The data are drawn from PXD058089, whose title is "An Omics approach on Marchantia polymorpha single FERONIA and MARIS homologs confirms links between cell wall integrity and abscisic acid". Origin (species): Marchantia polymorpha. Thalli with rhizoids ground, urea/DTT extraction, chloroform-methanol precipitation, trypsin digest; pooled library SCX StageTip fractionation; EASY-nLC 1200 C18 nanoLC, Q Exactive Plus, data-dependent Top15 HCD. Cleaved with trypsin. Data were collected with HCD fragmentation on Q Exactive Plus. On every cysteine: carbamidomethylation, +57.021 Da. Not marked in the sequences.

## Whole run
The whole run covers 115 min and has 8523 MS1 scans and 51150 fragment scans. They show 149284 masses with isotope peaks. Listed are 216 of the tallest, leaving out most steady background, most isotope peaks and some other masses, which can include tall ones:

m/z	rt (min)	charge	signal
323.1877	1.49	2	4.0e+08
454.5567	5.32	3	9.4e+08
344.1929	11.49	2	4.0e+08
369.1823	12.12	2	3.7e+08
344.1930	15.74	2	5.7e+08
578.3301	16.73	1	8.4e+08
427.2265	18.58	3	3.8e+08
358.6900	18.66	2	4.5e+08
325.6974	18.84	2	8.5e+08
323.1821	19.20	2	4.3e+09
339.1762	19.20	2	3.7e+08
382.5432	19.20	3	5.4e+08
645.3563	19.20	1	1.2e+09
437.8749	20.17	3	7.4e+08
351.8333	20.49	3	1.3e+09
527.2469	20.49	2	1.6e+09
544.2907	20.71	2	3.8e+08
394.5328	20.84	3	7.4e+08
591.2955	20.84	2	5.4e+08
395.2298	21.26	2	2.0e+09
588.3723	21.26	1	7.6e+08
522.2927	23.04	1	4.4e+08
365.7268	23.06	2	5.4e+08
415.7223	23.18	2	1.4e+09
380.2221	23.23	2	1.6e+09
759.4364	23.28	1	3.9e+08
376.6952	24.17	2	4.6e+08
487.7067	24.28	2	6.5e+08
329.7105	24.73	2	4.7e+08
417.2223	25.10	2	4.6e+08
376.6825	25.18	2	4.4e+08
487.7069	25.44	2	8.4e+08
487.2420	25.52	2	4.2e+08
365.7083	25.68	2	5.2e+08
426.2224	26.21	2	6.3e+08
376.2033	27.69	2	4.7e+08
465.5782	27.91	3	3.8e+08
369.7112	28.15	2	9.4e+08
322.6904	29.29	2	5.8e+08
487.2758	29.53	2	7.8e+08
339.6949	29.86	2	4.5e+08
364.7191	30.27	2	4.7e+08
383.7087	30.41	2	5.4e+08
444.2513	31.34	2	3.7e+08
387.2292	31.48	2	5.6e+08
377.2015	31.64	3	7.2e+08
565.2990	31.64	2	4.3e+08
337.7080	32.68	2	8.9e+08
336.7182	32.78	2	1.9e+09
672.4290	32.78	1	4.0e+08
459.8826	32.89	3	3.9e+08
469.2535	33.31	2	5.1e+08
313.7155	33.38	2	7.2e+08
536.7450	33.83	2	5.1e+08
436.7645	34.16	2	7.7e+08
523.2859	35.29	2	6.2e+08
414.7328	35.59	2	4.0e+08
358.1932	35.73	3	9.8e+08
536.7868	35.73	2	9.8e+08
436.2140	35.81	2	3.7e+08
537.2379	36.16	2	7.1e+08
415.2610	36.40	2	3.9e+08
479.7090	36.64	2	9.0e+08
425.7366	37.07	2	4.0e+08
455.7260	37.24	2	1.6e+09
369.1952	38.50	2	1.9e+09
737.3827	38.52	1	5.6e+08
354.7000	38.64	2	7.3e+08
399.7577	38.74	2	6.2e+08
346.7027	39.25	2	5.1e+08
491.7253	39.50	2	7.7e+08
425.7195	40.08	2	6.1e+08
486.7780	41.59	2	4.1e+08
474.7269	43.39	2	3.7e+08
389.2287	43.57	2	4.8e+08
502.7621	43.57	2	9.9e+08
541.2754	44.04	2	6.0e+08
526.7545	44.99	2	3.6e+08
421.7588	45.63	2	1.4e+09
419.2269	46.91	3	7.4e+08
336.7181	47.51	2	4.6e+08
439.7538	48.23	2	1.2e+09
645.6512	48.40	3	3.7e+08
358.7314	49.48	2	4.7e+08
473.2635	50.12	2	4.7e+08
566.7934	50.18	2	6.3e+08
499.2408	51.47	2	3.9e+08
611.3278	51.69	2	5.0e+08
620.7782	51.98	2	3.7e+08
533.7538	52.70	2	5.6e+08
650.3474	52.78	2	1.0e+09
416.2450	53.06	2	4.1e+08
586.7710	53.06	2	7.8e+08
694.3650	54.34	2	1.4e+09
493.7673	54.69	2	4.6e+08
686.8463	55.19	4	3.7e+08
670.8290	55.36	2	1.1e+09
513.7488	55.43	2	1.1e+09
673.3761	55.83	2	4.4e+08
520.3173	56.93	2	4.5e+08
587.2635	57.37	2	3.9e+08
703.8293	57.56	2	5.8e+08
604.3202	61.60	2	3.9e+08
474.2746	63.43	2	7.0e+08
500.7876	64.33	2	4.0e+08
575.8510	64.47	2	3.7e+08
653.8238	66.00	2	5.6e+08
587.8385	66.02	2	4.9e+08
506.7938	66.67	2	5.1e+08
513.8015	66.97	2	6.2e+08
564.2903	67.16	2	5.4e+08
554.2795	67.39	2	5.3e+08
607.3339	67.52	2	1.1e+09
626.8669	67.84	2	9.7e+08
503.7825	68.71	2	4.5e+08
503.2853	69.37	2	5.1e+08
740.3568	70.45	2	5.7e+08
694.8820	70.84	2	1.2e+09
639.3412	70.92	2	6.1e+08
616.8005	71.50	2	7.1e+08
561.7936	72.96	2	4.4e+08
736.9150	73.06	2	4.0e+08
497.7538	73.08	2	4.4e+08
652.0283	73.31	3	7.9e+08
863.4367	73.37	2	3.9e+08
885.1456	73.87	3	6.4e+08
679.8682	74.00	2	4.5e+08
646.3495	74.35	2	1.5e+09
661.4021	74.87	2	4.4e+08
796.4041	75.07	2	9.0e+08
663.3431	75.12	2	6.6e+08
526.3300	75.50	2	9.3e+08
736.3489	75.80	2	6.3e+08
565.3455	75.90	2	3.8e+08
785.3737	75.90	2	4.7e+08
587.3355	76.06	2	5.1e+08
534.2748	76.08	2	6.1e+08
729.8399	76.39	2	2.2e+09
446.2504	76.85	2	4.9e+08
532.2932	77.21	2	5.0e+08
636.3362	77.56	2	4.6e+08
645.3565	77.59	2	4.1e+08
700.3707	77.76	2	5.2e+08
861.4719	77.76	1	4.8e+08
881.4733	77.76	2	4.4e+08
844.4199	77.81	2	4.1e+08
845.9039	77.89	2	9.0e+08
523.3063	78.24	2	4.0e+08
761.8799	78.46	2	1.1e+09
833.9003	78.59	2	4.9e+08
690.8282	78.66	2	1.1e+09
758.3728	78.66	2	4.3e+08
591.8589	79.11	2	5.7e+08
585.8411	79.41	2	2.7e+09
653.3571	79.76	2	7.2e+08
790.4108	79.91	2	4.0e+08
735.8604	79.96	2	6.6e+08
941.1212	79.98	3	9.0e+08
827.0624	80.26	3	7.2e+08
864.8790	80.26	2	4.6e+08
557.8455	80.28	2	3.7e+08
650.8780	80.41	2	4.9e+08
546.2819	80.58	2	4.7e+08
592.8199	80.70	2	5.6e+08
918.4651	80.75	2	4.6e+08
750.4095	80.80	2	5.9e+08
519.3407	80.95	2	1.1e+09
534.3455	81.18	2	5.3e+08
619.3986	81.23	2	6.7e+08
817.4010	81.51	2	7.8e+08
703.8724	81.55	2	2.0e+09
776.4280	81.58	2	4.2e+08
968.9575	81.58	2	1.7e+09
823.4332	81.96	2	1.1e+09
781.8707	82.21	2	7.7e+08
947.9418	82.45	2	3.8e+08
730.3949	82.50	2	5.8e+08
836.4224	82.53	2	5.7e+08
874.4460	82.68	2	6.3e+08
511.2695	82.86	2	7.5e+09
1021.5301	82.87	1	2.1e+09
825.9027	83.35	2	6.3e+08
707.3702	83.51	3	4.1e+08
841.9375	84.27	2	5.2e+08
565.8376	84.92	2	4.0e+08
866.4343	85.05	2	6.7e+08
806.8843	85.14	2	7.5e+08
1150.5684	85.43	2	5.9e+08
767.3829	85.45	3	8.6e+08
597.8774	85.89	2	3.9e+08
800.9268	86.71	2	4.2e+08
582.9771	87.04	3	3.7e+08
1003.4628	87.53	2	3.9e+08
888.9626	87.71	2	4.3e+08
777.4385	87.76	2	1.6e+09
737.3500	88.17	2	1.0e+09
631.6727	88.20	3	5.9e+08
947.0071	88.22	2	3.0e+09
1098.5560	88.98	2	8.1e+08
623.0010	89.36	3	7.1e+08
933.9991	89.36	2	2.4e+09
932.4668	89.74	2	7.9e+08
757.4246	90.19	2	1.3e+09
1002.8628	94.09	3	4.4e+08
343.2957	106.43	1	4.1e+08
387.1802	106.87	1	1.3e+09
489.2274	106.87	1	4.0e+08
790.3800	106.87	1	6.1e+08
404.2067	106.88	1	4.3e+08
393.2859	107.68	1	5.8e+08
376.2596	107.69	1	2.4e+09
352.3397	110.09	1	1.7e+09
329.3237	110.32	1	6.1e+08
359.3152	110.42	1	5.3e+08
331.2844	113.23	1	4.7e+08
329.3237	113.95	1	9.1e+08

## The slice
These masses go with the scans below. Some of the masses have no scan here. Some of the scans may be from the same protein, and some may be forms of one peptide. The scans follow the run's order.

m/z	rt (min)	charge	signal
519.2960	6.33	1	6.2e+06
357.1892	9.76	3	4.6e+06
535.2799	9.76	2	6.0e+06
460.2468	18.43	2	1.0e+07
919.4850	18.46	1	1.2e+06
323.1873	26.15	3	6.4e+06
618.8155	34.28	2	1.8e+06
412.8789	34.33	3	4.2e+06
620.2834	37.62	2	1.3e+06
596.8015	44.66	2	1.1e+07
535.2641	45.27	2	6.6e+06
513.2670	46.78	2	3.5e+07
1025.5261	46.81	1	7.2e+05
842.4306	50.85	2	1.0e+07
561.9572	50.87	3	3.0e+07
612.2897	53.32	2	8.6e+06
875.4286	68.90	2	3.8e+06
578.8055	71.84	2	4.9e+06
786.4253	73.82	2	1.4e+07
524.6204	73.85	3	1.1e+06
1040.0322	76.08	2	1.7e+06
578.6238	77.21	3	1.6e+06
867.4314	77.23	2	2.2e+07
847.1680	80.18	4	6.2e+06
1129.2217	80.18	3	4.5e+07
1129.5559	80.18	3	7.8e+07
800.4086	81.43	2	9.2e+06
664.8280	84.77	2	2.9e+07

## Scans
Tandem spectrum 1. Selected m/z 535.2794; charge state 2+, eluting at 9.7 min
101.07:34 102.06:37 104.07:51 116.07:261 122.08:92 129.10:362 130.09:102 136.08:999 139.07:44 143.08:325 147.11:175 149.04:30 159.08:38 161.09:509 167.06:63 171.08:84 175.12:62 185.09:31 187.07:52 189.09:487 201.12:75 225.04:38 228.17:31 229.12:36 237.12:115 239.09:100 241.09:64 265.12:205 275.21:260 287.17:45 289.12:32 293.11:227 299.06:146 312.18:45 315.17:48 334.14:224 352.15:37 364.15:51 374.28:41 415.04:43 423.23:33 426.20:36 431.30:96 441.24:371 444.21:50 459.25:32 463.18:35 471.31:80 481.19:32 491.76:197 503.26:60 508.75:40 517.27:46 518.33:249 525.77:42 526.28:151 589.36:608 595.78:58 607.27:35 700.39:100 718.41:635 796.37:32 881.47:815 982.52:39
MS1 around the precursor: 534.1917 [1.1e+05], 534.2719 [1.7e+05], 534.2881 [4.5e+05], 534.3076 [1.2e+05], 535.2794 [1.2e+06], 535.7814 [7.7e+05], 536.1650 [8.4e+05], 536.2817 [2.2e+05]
Best hit: STYEASGVKK
Probability correct: 99%
Protein: Aminopeptidase (MARPO_0015s0138, A0A2R6XGU4)
Peak labels: 147.11 y1; 275.21 y2; 374.28 y3; 431.30 y4; 518.33 y5; 589.36 y6; 718.41 y7; 881.47 y8; 441.24 y8^2; 982.52 y9; 491.76 y9^2; 189.09 b2; 352.15 b3; 481.19 b4; 129.10 y1-18; 130.09 y1-17; 700.39 y7-18; 171.08 b2-18; 334.14 b3-18; 463.18 b4-18; 161.09 a2; 526.28 precursor-18^2; 159.08 internal AS; 228.17 internal VK; 237.12 internal TY-28; 265.12 internal TY; 293.11 internal YE; 315.17 internal ASGV; 364.15 internal YEA; 102.06 immonium E; 136.08 immonium Y

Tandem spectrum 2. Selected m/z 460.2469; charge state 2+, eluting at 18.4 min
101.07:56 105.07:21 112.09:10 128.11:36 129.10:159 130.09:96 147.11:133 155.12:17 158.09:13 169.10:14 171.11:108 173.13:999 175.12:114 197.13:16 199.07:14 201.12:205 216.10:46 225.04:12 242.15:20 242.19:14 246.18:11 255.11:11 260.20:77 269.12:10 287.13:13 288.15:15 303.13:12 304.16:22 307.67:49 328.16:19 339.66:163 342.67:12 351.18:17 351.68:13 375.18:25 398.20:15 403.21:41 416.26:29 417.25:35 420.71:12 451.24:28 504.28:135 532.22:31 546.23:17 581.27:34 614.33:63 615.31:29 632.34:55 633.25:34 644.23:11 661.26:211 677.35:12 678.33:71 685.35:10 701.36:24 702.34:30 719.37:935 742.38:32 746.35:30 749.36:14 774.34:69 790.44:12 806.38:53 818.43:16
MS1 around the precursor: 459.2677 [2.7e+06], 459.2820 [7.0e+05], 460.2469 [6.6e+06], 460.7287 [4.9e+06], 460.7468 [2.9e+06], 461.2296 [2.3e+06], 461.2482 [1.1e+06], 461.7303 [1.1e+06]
Best hit: TVSQSIER
Probability correct: 99%
Protein: Aminopeptidase (MARPO_0015s0138, A0A2R6XGU4)
Peak labels: 175.12 y1; 304.16 y2; 417.25 y3; 504.28 y4; 632.34 y5; 719.37 y6; 818.43 y7; 201.12 b2; 288.15 b3; 158.09 y1-17; 287.13 y2-17; 614.33 y5-18; 615.31 y5-17; 307.67 y5-18^2; 701.36 y6-18; 702.34 y6-17; 351.18 y6-18^2; 351.68 y6-17^2; 398.20 b4-18; 173.13 a2; 451.24 precursor-18^2; 216.10 internal SQ; 303.13 internal SQS; 101.07 immonium Q; 112.09 immonium R-17
Probably mixed in: IGAPAM[+15.9949]TSR, 2+, precursor 460.24. Ions: 171.11 b2; 242.15 b3; 581.27 y5; 678.33 y6; 749.36 y7; 806.38 y8

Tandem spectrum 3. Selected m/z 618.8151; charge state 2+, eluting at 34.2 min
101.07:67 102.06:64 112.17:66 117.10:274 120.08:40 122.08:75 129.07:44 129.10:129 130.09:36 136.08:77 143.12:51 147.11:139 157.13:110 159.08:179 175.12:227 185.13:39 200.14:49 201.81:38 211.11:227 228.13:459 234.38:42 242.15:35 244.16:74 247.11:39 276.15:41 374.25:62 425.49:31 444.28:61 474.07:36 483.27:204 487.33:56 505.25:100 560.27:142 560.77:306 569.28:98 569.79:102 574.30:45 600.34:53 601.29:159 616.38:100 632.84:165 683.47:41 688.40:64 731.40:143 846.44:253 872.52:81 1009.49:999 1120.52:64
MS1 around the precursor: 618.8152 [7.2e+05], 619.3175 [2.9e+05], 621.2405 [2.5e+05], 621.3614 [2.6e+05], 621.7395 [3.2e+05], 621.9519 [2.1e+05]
Best hit: VQYDDELAKR
Probability correct: 99%
Protein: Aminopeptidase (MARPO_0015s0138, A0A2R6XGU4)
Peak labels: 175.12 y1; 374.25 y3; 487.33 y4; 616.38 y5; 731.40 y6; 846.44 y7; 1009.49 y8; 505.25 y8^2; 569.28 y9^2; 228.13 b2; 1120.52 y9-17; 560.27 y9-18^2; 560.77 y9-17^2; 211.11 b2-17; 200.14 a2; 157.13 internal LA-28; 185.13 internal LA; 101.07 immonium Q; 102.06 immonium E; 136.08 immonium Y; 569.79 y9^2 iso1

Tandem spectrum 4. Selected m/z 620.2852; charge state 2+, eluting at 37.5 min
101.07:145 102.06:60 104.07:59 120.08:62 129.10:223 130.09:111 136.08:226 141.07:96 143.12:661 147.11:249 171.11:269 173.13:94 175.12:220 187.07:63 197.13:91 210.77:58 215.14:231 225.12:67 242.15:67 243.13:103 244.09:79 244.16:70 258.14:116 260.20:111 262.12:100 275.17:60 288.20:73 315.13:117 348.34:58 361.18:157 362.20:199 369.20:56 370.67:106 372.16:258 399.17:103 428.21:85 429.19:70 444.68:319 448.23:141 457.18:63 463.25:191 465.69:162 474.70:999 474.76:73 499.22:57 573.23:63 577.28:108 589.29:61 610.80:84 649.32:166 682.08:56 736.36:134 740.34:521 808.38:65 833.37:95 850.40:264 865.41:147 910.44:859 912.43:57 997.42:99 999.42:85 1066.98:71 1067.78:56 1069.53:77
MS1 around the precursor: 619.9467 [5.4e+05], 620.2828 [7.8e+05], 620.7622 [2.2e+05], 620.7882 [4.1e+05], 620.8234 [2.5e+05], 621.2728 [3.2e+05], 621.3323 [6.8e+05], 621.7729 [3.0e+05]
Best hit: ELM[+15.9949]NSWTSQK
Probability correct: 99%
Protein: Aminopeptidase (MARPO_0015s0138, A0A2R6XGU4)
Peak labels: 147.11 y1; 275.17 y2; 362.20 y3; 463.25 y4; 649.32 y5; 736.36 y6; 850.40 y7; 997.42 y8; 499.22 y8^2; 243.13 b2; 129.10 y1-18; 130.09 y1-17; 258.14 y2-17; 833.37 y7-17; 225.12 b2-18; 372.16 b3-18; 573.23 b5-18; 102.06 a1; 215.14 a2; 101.07 immonium Q

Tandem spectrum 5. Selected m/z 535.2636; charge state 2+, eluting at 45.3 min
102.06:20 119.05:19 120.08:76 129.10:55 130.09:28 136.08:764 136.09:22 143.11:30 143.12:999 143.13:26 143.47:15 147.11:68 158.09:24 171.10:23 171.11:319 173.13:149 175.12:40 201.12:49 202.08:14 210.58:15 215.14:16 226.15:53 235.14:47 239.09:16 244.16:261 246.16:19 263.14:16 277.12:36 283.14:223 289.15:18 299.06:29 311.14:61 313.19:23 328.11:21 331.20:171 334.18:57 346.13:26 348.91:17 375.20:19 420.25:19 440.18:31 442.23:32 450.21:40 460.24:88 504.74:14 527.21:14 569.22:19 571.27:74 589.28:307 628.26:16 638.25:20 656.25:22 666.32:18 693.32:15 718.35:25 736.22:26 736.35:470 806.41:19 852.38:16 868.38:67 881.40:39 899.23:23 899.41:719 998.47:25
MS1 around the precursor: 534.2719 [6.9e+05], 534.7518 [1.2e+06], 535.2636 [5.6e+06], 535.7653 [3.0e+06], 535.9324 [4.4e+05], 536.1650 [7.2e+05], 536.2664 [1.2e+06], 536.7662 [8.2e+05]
Best hit: AVYFEESPK
Probability correct: 99%
Protein: Aminopeptidase (MARPO_0015s0138, A0A2R6XGU4)
Peak labels: 147.11 y1; 244.16 y2; 331.20 y3; 460.24 y4; 589.28 y5; 736.35 y6; 899.41 y7; 450.21 y7^2; 998.47 y8; 171.11 b2; 334.18 b3; 129.10 y1-18; 130.09 y1-17; 226.15 y2-18; 313.19 y3-18; 442.23 y4-18; 571.27 y5-18; 718.35 y6-18; 881.40 y7-18; 143.12 a2; 235.14 internal VY-28; 263.14 internal VY; 277.12 internal FE; 283.14 internal YF-28; 311.14 internal YF; 328.11 internal EES-18; 346.13 internal EES; 440.18 internal YFE; 569.22 internal YFEE; 102.06 immonium E; 120.08 immonium F; 136.08 immonium Y

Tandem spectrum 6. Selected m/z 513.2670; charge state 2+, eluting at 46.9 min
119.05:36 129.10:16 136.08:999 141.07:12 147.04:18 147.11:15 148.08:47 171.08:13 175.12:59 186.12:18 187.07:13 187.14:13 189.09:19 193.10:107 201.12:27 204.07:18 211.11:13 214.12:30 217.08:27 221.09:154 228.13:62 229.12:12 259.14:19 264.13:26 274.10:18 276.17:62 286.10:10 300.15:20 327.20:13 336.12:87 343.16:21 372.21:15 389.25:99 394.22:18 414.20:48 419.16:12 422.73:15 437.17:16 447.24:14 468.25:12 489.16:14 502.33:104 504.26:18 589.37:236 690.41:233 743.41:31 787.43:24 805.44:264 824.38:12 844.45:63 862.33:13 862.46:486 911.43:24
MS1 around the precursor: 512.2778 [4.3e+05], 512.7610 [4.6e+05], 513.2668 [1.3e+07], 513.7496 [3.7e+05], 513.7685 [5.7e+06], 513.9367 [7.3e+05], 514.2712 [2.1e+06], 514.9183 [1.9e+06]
Best hit: YGDTSLITR
Probability correct: 99%
Protein: Aminopeptidase (MARPO_0015s0138, A0A2R6XGU4)
Peak labels: 175.12 y1; 276.17 y2; 389.25 y3; 502.33 y4; 589.37 y5; 690.41 y6; 805.44 y7; 862.46 y8; 221.09 b2; 336.12 b3; 437.17 b4; 259.14 y2-17; 787.43 y7-18; 394.22 y7-18^2; 844.45 y8-18; 422.73 y8-18^2; 419.16 b4-18; 193.10 a2; 504.26 precursor-18^2; 171.08 internal TS-18; 189.09 internal TS; 201.12 internal SL; 217.08 internal DT; 274.10 internal GDT; 136.08 immonium Y

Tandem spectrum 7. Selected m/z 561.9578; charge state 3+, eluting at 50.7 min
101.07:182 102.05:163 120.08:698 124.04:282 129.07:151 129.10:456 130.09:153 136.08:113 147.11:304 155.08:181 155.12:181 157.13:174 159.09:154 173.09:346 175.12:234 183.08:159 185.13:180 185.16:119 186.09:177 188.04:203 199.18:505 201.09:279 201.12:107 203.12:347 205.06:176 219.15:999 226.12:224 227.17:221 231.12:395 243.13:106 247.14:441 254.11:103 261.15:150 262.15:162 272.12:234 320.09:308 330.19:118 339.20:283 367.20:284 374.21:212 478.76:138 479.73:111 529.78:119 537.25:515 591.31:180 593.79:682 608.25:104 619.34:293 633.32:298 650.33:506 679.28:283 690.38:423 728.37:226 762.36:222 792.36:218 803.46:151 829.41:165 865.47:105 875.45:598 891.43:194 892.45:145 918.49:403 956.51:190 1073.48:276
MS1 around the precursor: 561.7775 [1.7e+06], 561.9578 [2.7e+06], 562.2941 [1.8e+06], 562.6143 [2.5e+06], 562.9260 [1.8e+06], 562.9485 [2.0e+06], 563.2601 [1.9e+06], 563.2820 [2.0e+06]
Best hit: EAALLIDETHSTAANK
Probability correct: 99%
Protein: Aminopeptidase (MARPO_0015s0138, A0A2R6XGU4)
Peak labels: 147.11 y1; 261.15 y2; 591.31 y6; 728.37 y7; 829.41 y8; 479.73 y9^2; 1073.48 y10; 537.25 y10^2; 593.79 y11^2; 650.33 y12^2; 201.09 b2; 272.12 b3; 129.10 y1-18; 130.09 y1-17; 183.08 b2-18; 254.11 b3-18; 367.20 b4-18; 102.05 a1; 173.09 a2

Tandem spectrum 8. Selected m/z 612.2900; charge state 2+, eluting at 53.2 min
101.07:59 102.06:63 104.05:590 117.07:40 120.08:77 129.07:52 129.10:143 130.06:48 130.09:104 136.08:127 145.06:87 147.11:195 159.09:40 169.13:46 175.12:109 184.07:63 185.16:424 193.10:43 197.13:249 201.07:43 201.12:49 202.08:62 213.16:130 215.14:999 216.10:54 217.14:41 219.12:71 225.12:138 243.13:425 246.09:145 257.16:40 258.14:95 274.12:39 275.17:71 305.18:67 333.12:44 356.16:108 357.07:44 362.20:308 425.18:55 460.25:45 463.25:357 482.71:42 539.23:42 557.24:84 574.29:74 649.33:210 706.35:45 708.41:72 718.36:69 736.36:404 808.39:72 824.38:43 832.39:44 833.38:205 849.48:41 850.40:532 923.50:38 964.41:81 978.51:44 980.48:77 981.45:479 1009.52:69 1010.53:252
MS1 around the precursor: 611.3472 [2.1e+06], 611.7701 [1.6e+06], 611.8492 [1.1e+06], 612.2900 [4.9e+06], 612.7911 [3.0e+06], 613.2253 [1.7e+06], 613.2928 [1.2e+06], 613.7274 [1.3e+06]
Against scan 4, the neutral mass is about 15.99 Da lighter. Recurring here: that scan's b2, y1, y2, y3, y4, y5, y6 and y7. Moved by the same mass: scan 4's y8 to 981.45.
Best hit: ELMNSWTSQK
Probability correct: 99%
Protein: Aminopeptidase (MARPO_0015s0138, A0A2R6XGU4)
Peak labels: 147.11 y1; 275.17 y2; 362.20 y3; 463.25 y4; 649.33 y5; 736.36 y6; 850.40 y7; 981.45 y8; 243.13 b2; 129.10 y1-18; 130.09 y1-17; 257.16 y2-18; 258.14 y2-17; 718.36 y6-18; 832.39 y7-18; 833.38 y7-17; 964.41 y8-17; 482.71 y8-17^2; 225.12 b2-18; 356.16 b3-18; 557.24 b5-18; 102.06 a1; 215.14 a2; 184.07 internal NS-18; 202.08 internal NS; 216.10 internal SQ; 246.09 internal MN; 274.12 internal SW; 333.12 internal MNS; 101.07 immonium Q; 104.05 immonium M; 159.09 immonium W

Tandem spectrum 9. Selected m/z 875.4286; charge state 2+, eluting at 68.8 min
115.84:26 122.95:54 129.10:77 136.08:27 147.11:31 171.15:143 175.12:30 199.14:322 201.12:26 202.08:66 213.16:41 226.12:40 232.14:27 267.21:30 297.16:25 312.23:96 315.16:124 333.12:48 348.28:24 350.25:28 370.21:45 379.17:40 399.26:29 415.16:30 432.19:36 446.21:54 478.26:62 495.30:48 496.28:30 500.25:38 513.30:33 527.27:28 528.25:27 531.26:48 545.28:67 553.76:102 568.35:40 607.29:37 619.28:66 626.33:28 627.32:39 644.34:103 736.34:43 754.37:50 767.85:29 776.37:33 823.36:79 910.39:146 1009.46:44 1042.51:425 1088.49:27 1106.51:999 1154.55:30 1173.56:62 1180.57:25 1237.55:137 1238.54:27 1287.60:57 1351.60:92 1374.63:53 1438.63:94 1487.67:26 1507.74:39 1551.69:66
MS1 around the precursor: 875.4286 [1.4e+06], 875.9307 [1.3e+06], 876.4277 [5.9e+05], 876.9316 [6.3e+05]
Best hit: VVLSNMPVSSEEVM[+15.9949]GR
Probability correct: 99%
Protein: Aminopeptidase (MARPO_0015s0138, A0A2R6XGU4)
Peak labels: 175.12 y1; 232.14 y2; 379.17 y3; 607.29 y5; 736.34 y6; 823.36 y7; 910.39 y8; 1009.46 y9; 1106.51 y10; 553.76 y10^2; 1237.55 y11; 619.28 y11^2; 1351.60 y12; 1438.63 y13; 1551.69 y14; 776.37 y14^2; 199.14 b2; 312.23 b3; 399.26 b4; 513.30 b5; 644.34 b6; 1042.51 y10-64; 1088.49 y10-18; 1173.56 y11-64; 1287.60 y12-64; 1374.63 y13-64; 767.85 y14-17^2; 495.30 b5-18; 496.28 b5-17; 626.33 b6-18; 627.32 b6-17; 171.15 a2; 201.12 internal LS; 202.08 internal SN; 213.16 internal VL; 297.16 internal LSN-18; 315.16 internal LSN; 333.12 internal SNM; 446.21 internal LSNM

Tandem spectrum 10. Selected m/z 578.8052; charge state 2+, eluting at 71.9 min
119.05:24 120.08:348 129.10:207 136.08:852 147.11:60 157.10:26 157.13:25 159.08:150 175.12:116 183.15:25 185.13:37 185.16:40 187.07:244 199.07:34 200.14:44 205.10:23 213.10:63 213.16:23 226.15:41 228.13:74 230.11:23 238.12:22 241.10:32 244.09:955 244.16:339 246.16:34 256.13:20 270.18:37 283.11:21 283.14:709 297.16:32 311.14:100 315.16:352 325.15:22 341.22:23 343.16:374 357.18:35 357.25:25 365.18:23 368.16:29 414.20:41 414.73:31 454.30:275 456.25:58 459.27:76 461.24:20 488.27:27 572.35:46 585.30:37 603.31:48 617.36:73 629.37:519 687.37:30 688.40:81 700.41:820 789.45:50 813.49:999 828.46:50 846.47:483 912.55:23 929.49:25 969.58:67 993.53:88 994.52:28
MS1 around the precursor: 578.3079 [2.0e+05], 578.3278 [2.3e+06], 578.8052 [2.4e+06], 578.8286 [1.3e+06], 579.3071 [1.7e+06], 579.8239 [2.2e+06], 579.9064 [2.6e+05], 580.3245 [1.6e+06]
Best hit: YFGTAYPLPK
Probability correct: 99%
Protein: Aminopeptidase (MARPO_0015s0138, A0A2R6XGU4)
Peak labels: 147.11 y1; 244.16 y2; 357.25 y3; 454.30 y4; 617.36 y5; 688.40 y6; 789.45 y7; 846.47 y8; 993.53 y9; 311.14 b2; 368.16 b3; 129.10 y1-18; 226.15 y2-18; 828.46 y8-18; 414.73 y8-18^2; 488.27 y9-18^2; 283.14 a2; 230.11 internal GTA; 120.08 immonium F; 136.08 immonium Y
Probably mixed in: DAGVIAGLNVAR, 2+, precursor 578.33. Ions: 175.12 y1; 187.07 b2; 244.09 b3; 246.16 y2; 343.16 b4; 456.25 b5; 459.27 y4; 572.35 y5; 629.37 y6; 700.41 y7; 813.49 y8; 969.58 y10

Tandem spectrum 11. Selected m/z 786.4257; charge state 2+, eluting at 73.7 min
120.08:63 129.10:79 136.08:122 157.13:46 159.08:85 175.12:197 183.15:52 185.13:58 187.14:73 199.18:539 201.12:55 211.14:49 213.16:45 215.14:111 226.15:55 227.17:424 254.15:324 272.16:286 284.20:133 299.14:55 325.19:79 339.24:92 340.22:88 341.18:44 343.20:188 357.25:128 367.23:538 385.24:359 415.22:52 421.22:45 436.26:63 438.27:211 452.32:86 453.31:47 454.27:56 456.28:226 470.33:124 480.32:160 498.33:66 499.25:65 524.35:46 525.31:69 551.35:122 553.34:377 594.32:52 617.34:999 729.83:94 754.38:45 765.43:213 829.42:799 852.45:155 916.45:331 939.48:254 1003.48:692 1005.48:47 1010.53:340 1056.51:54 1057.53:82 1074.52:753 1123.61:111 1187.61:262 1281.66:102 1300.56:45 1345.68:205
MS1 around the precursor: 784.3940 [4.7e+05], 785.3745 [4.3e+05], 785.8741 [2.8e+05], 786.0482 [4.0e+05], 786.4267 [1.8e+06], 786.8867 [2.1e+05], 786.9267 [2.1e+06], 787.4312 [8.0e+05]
Best hit: ILGTIASSPDPVM[+15.9949]VR
Probability correct: 99%
Protein: Aminopeptidase (MARPO_0015s0138, A0A2R6XGU4)
Peak labels: 175.12 y1; 421.22 y3; 617.34 y5; 829.42 y7; 415.22 y7^2; 916.45 y8; 1003.48 y9; 1074.52 y10; 1187.61 y11; 1345.68 y13; 227.17 b2; 284.20 b3; 385.24 b4; 498.33 b5; 553.34 y5-64; 765.43 y7-64; 852.45 y8-64; 939.48 y9-64; 1010.53 y10-64; 1056.51 y10-18; 1123.61 y11-64; 367.23 b4-18; 480.32 b5-18; 551.35 b6-18; 199.18 a2; 357.25 a4; 470.33 a5; 157.13 internal IA-28; 159.08 internal GT; 185.13 internal IA; 187.14 internal TI-28; 215.14 internal TI; 254.15 internal LGT-18; 272.16 internal LGT; 343.20 internal GTIA

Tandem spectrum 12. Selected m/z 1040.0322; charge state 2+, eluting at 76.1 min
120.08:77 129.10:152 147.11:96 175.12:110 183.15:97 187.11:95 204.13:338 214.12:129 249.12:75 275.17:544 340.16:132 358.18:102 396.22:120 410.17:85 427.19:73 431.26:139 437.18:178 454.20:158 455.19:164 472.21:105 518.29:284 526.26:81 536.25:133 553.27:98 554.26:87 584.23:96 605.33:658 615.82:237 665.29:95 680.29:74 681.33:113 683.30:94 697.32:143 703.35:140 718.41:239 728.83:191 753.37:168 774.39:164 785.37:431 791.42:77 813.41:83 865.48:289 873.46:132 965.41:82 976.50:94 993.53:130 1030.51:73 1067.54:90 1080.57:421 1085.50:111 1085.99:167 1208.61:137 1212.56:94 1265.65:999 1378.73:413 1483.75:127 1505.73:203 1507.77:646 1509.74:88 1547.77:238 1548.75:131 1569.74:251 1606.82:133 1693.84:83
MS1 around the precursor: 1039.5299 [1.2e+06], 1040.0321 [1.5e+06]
Best hit: VNGNSVELGQSQFLSSGVAGK as its M+1 isotope
Probability correct: 99%
Protein: Aminopeptidase (MARPO_0015s0138, A0A2R6XGU4)
Peak labels: 147.11 y1; 204.13 y2; 275.17 y3; 431.26 y5; 518.29 y6; 605.33 y7; 718.41 y8; 865.48 y9; 993.53 y10; 1080.57 y11; 1208.61 y12; 1265.65 y13; 1378.73 y14; 1507.77 y15; 214.12 b2; 472.21 b5; 813.41 b8; 129.10 y1-18; 187.11 y2-17; 976.50 y10-17; 454.20 b5-18; 455.19 b5-17; 553.27 b6-18; 554.26 b6-17; 683.30 b7-17; 1030.51 precursor-18^2; 120.08 immonium F

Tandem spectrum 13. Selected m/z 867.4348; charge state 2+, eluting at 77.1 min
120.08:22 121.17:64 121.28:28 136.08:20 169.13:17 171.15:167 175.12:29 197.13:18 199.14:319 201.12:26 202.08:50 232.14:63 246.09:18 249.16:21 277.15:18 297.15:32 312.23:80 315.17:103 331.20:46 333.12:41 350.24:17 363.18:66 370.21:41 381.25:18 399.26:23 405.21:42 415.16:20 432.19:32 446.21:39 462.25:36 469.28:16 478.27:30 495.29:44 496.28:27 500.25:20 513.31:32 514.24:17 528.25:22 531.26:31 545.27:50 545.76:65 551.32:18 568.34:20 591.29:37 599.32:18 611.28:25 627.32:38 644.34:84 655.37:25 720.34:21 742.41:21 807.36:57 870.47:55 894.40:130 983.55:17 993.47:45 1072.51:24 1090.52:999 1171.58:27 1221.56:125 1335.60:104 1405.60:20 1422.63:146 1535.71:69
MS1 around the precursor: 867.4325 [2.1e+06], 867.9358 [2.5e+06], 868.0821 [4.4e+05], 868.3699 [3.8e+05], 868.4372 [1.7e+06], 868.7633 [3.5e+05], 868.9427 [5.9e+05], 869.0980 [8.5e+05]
Against scan 9, this peptide measures about 15.99 Da lighter. Shared peaks include that scan's b2, b3, b4, b5, b6, y1 and y2. Shifted by that mass: scan 9's y3 to 363.18, y5 to 591.29, y6 to 720.34, y7 to 807.36, y8 to 894.40.
Best hit: VVLSNMPVSSEEVMGR
Probability correct: 99%
Protein: Aminopeptidase (MARPO_0015s0138, A0A2R6XGU4)
Peak labels: 175.12 y1; 232.14 y2; 363.18 y3; 462.25 y4; 591.29 y5; 720.34 y6; 807.36 y7; 894.40 y8; 993.47 y9; 1090.52 y10; 545.76 y10^2; 1221.56 y11; 611.28 y11^2; 1335.60 y12; 1422.63 y13; 1535.71 y14; 199.14 b2; 312.23 b3; 399.26 b4; 513.31 b5; 644.34 b6; 1072.51 y10-18; 1405.60 y13-17; 381.25 b4-18; 495.29 b5-18; 496.28 b5-17; 627.32 b6-17; 171.15 a2; 169.13 internal PV-28; 197.13 internal PV; 201.12 internal LS; 202.08 internal SN; 246.09 internal NM; 297.15 internal LSN-18; 315.17 internal LSN; 333.12 internal SNM; 446.21 internal LSNM

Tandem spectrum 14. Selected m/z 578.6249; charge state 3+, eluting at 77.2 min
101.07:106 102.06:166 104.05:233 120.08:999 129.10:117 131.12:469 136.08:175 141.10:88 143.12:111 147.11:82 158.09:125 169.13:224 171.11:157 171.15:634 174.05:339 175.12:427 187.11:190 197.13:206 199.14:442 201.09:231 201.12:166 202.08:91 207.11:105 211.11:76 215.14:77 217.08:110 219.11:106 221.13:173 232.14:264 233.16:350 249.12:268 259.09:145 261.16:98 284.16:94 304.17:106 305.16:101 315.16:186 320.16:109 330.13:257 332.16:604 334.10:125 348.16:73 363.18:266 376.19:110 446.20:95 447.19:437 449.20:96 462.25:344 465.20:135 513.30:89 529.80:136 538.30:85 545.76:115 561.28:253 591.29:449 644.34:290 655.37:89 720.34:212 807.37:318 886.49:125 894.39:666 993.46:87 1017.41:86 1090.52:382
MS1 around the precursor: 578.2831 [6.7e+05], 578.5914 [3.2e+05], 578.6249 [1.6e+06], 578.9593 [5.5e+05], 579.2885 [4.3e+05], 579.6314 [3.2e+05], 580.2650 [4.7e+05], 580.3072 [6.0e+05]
The same neutral mass as scan 13, at another charge and at about the same time. The peaks in common include scan 13's y4, y5, y6, y7, y8, y9, y10 and y10^2.
Best hit: VVLSNMPVSSEEVMGR
Probability correct: 99%
Protein: Aminopeptidase (MARPO_0015s0138, A0A2R6XGU4)
Peak labels: 175.12 y1; 232.14 y2; 363.18 y3; 462.25 y4; 591.29 y5; 720.34 y6; 807.37 y7; 894.39 y8; 993.46 y9; 1090.52 y10; 545.76 y10^2; 199.14 b2; 513.30 b5; 644.34 b6; 158.09 y1-17; 171.15 a2; 284.16 internal PVS; 315.16 internal LSN; 446.20 internal LSNM; 102.06 immonium E; 104.05 immonium M

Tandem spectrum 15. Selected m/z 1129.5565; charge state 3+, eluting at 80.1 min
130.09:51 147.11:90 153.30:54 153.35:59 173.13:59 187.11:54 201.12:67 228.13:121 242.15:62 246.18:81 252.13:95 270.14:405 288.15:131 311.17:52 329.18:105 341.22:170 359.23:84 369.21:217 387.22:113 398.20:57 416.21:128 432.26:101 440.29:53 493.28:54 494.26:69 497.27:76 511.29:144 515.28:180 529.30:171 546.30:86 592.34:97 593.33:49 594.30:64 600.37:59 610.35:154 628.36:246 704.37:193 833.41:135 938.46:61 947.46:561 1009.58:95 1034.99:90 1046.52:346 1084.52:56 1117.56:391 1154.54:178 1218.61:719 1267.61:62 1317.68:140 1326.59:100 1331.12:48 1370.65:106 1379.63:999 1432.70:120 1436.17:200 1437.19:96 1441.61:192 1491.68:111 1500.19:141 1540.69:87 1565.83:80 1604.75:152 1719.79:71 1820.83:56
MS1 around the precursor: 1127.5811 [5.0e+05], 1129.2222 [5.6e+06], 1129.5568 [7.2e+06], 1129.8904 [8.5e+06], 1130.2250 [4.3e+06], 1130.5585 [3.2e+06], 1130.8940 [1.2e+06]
Best hit: VSTVQLPGARPDASSVTDGDDVTAVNEGTNWVK as its M+1 isotope
Probability correct: 99%
Protein: Aminopeptidase (MARPO_0015s0138, A0A2R6XGU4)
Peak labels: 147.11 y1; 246.18 y2; 432.26 y3; 546.30 y4; 704.37 y6; 833.41 y7; 947.46 y8; 1046.52 y9; 1117.56 y10; 1218.61 y11; 1317.68 y12; 1432.70 y13; 1604.75 y15; 1719.79 y16; 1820.83 y17; 1331.12 y26^2; 187.11 b2; 288.15 b3; 387.22 b4; 515.28 b5; 628.36 b6; 1009.58 b10; 1565.83 b16; 1034.99 b21^2; 1084.52 b22^2; 130.09 y1-17; 1370.65 y27-18^2; 270.14 b3-18; 369.21 b4-18; 497.27 b5-18; 610.35 b6-18; 359.23 a4; 600.37 a6; 173.13 internal TV-28; 201.12 internal TV; 228.13 internal VQ; 242.15 internal QL; 311.17 internal TVQ-18; 329.18 internal TVQ; 341.22 internal VQL; 416.21 internal STVQ; 594.30 internal PGARPD

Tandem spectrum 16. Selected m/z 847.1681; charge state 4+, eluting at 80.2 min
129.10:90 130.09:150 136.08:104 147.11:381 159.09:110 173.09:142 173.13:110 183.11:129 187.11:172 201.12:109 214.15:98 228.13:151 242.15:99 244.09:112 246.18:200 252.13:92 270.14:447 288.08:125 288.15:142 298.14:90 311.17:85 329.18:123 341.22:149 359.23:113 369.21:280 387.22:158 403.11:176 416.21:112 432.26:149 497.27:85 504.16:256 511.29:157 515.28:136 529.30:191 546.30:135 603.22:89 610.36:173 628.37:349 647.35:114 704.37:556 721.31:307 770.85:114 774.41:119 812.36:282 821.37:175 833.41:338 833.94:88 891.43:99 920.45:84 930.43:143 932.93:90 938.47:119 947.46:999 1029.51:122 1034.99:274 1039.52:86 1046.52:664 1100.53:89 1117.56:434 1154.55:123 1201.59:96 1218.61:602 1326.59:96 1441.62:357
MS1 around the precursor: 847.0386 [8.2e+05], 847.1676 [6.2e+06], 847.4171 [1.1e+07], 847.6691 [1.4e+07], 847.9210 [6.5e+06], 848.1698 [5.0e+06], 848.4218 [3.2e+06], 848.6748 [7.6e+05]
Best hit: VSTVQLPGARPDASSVTDGDDVTAVNEGTNWVK
Probability correct: 99%
Protein: Aminopeptidase (MARPO_0015s0138, A0A2R6XGU4)
Peak labels: 147.11 y1; 246.18 y2; 432.26 y3; 546.30 y4; 647.35 y5; 704.37 y6; 833.41 y7; 947.46 y8; 1046.52 y9; 1117.56 y10; 1218.61 y11; 187.11 b2; 288.15 b3; 387.22 b4; 515.28 b5; 628.37 b6; 833.94 b17^2; 1034.99 b21^2; 129.10 y1-18; 130.09 y1-17; 930.43 y8-17; 1029.51 y9-17; 1100.53 y10-17; 1201.59 y11-17; 270.14 b3-18; 369.21 b4-18; 497.27 b5-18; 610.36 b6-18; 774.41 b16-18^2; 359.23 a4; 173.09 internal TA; 173.13 internal TV-28; 183.11 internal TV-18; 201.12 internal TV; 214.15 internal QL-28; 228.13 internal VQ; 242.15 internal QL; 244.09 internal NE; 288.08 internal DGD; 311.17 internal TVQ-18; 329.18 internal TVQ; 341.22 internal VQL; 403.11 internal DGDD; 416.21 internal STVQ; 159.09 immonium W

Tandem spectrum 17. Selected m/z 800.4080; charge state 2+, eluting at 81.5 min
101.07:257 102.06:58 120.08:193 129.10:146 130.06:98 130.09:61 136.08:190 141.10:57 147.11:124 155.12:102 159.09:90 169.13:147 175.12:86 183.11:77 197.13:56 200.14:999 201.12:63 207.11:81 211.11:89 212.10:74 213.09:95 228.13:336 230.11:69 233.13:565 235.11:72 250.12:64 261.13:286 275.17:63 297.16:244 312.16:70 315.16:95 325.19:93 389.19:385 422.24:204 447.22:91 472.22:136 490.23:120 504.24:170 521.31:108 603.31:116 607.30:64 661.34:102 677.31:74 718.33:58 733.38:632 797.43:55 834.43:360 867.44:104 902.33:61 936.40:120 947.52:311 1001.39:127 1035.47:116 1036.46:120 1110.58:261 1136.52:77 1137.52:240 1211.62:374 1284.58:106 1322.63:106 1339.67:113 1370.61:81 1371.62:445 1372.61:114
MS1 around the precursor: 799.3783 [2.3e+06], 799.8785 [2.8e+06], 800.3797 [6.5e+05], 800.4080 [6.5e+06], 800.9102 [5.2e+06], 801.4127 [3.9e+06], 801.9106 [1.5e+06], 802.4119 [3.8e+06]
Best hit: M[+15.9949]LQTYLTPDVFQK
Probability correct: 99%
Protein: Aminopeptidase (MARPO_0015s0138, A0A2R6XGU4)
Peak labels: 147.11 y1; 275.17 y2; 422.24 y3; 521.31 y4; 733.38 y6; 834.43 y7; 947.52 y8; 1110.58 y9; 1211.62 y10; 1339.67 y11; 261.13 b2; 389.19 b3; 490.23 b4; 129.10 y1-18; 130.09 y1-17; 661.34 y11-18^2; 197.13 b2-64; 325.19 b3-64; 472.22 b4-18; 233.13 a2; 212.10 internal QT-18; 213.09 internal PD; 230.11 internal QT; 312.16 internal PDV; 101.07 immonium Q; 120.08 immonium F; 136.08 immonium Y

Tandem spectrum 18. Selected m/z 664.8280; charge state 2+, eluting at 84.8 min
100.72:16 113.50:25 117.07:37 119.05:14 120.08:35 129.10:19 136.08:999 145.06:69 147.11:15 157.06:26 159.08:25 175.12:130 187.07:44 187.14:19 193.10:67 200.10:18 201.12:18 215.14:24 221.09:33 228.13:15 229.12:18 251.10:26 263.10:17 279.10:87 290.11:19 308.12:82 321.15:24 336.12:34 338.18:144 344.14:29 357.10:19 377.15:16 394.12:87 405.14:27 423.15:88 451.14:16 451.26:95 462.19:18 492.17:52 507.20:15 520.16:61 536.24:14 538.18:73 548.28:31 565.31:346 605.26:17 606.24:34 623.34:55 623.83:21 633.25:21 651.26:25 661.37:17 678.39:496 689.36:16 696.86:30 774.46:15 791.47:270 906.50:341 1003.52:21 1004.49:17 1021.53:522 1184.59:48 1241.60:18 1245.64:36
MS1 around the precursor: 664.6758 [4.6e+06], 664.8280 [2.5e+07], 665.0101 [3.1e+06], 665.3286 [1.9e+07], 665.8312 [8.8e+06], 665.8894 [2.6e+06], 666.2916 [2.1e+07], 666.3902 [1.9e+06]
Best hit: SGYDDLLNLYR
Probability correct: 99%
Protein: Aminopeptidase (MARPO_0015s0138, A0A2R6XGU4)
Peak labels: 175.12 y1; 338.18 y2; 451.26 y3; 565.31 y4; 678.39 y5; 791.47 y6; 906.50 y7; 1021.53 y8; 1184.59 y9; 145.06 b2; 308.12 b3; 423.15 b4; 538.18 b5; 651.26 b6; 321.15 y2-17; 548.28 y4-17; 661.37 y5-17; 1003.52 y8-18; 1004.49 y8-17; 290.11 b3-18; 405.14 b4-18; 520.16 b5-18; 633.25 b6-18; 117.07 a2; 193.10 internal GY-28; 201.12 internal DL-28; 221.09 internal GY; 228.13 internal LN; 229.12 internal DL; 251.10 internal YD-28; 279.10 internal YD; 336.12 internal GYD; 344.14 internal DDL; 394.12 internal YDD; 451.14 internal GYDD; 507.20 internal YDDL; 136.08 immonium Y

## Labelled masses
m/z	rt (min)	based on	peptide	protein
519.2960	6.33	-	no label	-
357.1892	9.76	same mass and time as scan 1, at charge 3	STYEASGVKK	Aminopeptidase (A0A2R6XGU4)
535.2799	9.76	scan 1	STYEASGVKK	Aminopeptidase (A0A2R6XGU4)
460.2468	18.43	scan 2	TVSQSIER	Aminopeptidase (A0A2R6XGU4)
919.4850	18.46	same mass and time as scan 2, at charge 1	TVSQSIER	Aminopeptidase (A0A2R6XGU4)
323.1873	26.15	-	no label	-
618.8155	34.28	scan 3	VQYDDELAKR	Aminopeptidase (A0A2R6XGU4)
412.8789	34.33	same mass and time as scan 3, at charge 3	VQYDDELAKR	Aminopeptidase (A0A2R6XGU4)
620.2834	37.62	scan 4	ELM[+15.9949]NSWTSQK	Aminopeptidase (A0A2R6XGU4)
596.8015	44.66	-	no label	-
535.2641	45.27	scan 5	AVYFEESPK	Aminopeptidase (A0A2R6XGU4)
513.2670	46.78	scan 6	YGDTSLITR	Aminopeptidase (A0A2R6XGU4)
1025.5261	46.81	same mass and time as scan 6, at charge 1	YGDTSLITR	Aminopeptidase (A0A2R6XGU4)
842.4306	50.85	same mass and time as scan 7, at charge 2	EAALLIDETHSTAANK	Aminopeptidase (A0A2R6XGU4)
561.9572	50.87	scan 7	EAALLIDETHSTAANK	Aminopeptidase (A0A2R6XGU4)
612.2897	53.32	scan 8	ELMNSWTSQK	Aminopeptidase (A0A2R6XGU4)
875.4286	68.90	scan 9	VVLSNMPVSSEEVM[+15.9949]GR	Aminopeptidase (A0A2R6XGU4)
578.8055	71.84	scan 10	YFGTAYPLPK	Aminopeptidase (A0A2R6XGU4)
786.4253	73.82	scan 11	ILGTIASSPDPVM[+15.9949]VR	Aminopeptidase (A0A2R6XGU4)
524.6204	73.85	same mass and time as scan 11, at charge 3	ILGTIASSPDPVM[+15.9949]VR	Aminopeptidase (A0A2R6XGU4)
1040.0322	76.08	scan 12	VNGNSVELGQSQFLSSGVAGK as its M+1 isotope	Aminopeptidase (A0A2R6XGU4)
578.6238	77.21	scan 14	VVLSNMPVSSEEVMGR	Aminopeptidase (A0A2R6XGU4)
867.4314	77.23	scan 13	VVLSNMPVSSEEVMGR	Aminopeptidase (A0A2R6XGU4)
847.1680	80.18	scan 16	VSTVQLPGARPDASSVTDGDDVTAVNEGTNWVK	Aminopeptidase (A0A2R6XGU4)
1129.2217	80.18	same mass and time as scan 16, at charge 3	VSTVQLPGARPDASSVTDGDDVTAVNEGTNWVK	Aminopeptidase (A0A2R6XGU4)
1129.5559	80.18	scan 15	VSTVQLPGARPDASSVTDGDDVTAVNEGTNWVK as its M+1 isotope	Aminopeptidase (A0A2R6XGU4)
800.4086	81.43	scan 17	M[+15.9949]LQTYLTPDVFQK	Aminopeptidase (A0A2R6XGU4)
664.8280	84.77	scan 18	SGYDDLLNLYR	Aminopeptidase (A0A2R6XGU4)

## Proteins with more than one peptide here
- Scans 1, 2, 3, 4, 5, 6, 7, 8, 9, 10, 11, 12, 13, 14, 15, 16, 17 and 18: 14 peptides of Aminopeptidase (MARPO_0015s0138, A0A2R6XGU4). These scans cover residues 161-170, 209-224, 227-235, 290-299, 323-338, 441-453, 486-495, 504-524, 550-582, 593-602, 767-777, 788-802, 848-856 and 889-896 of its 925 residues.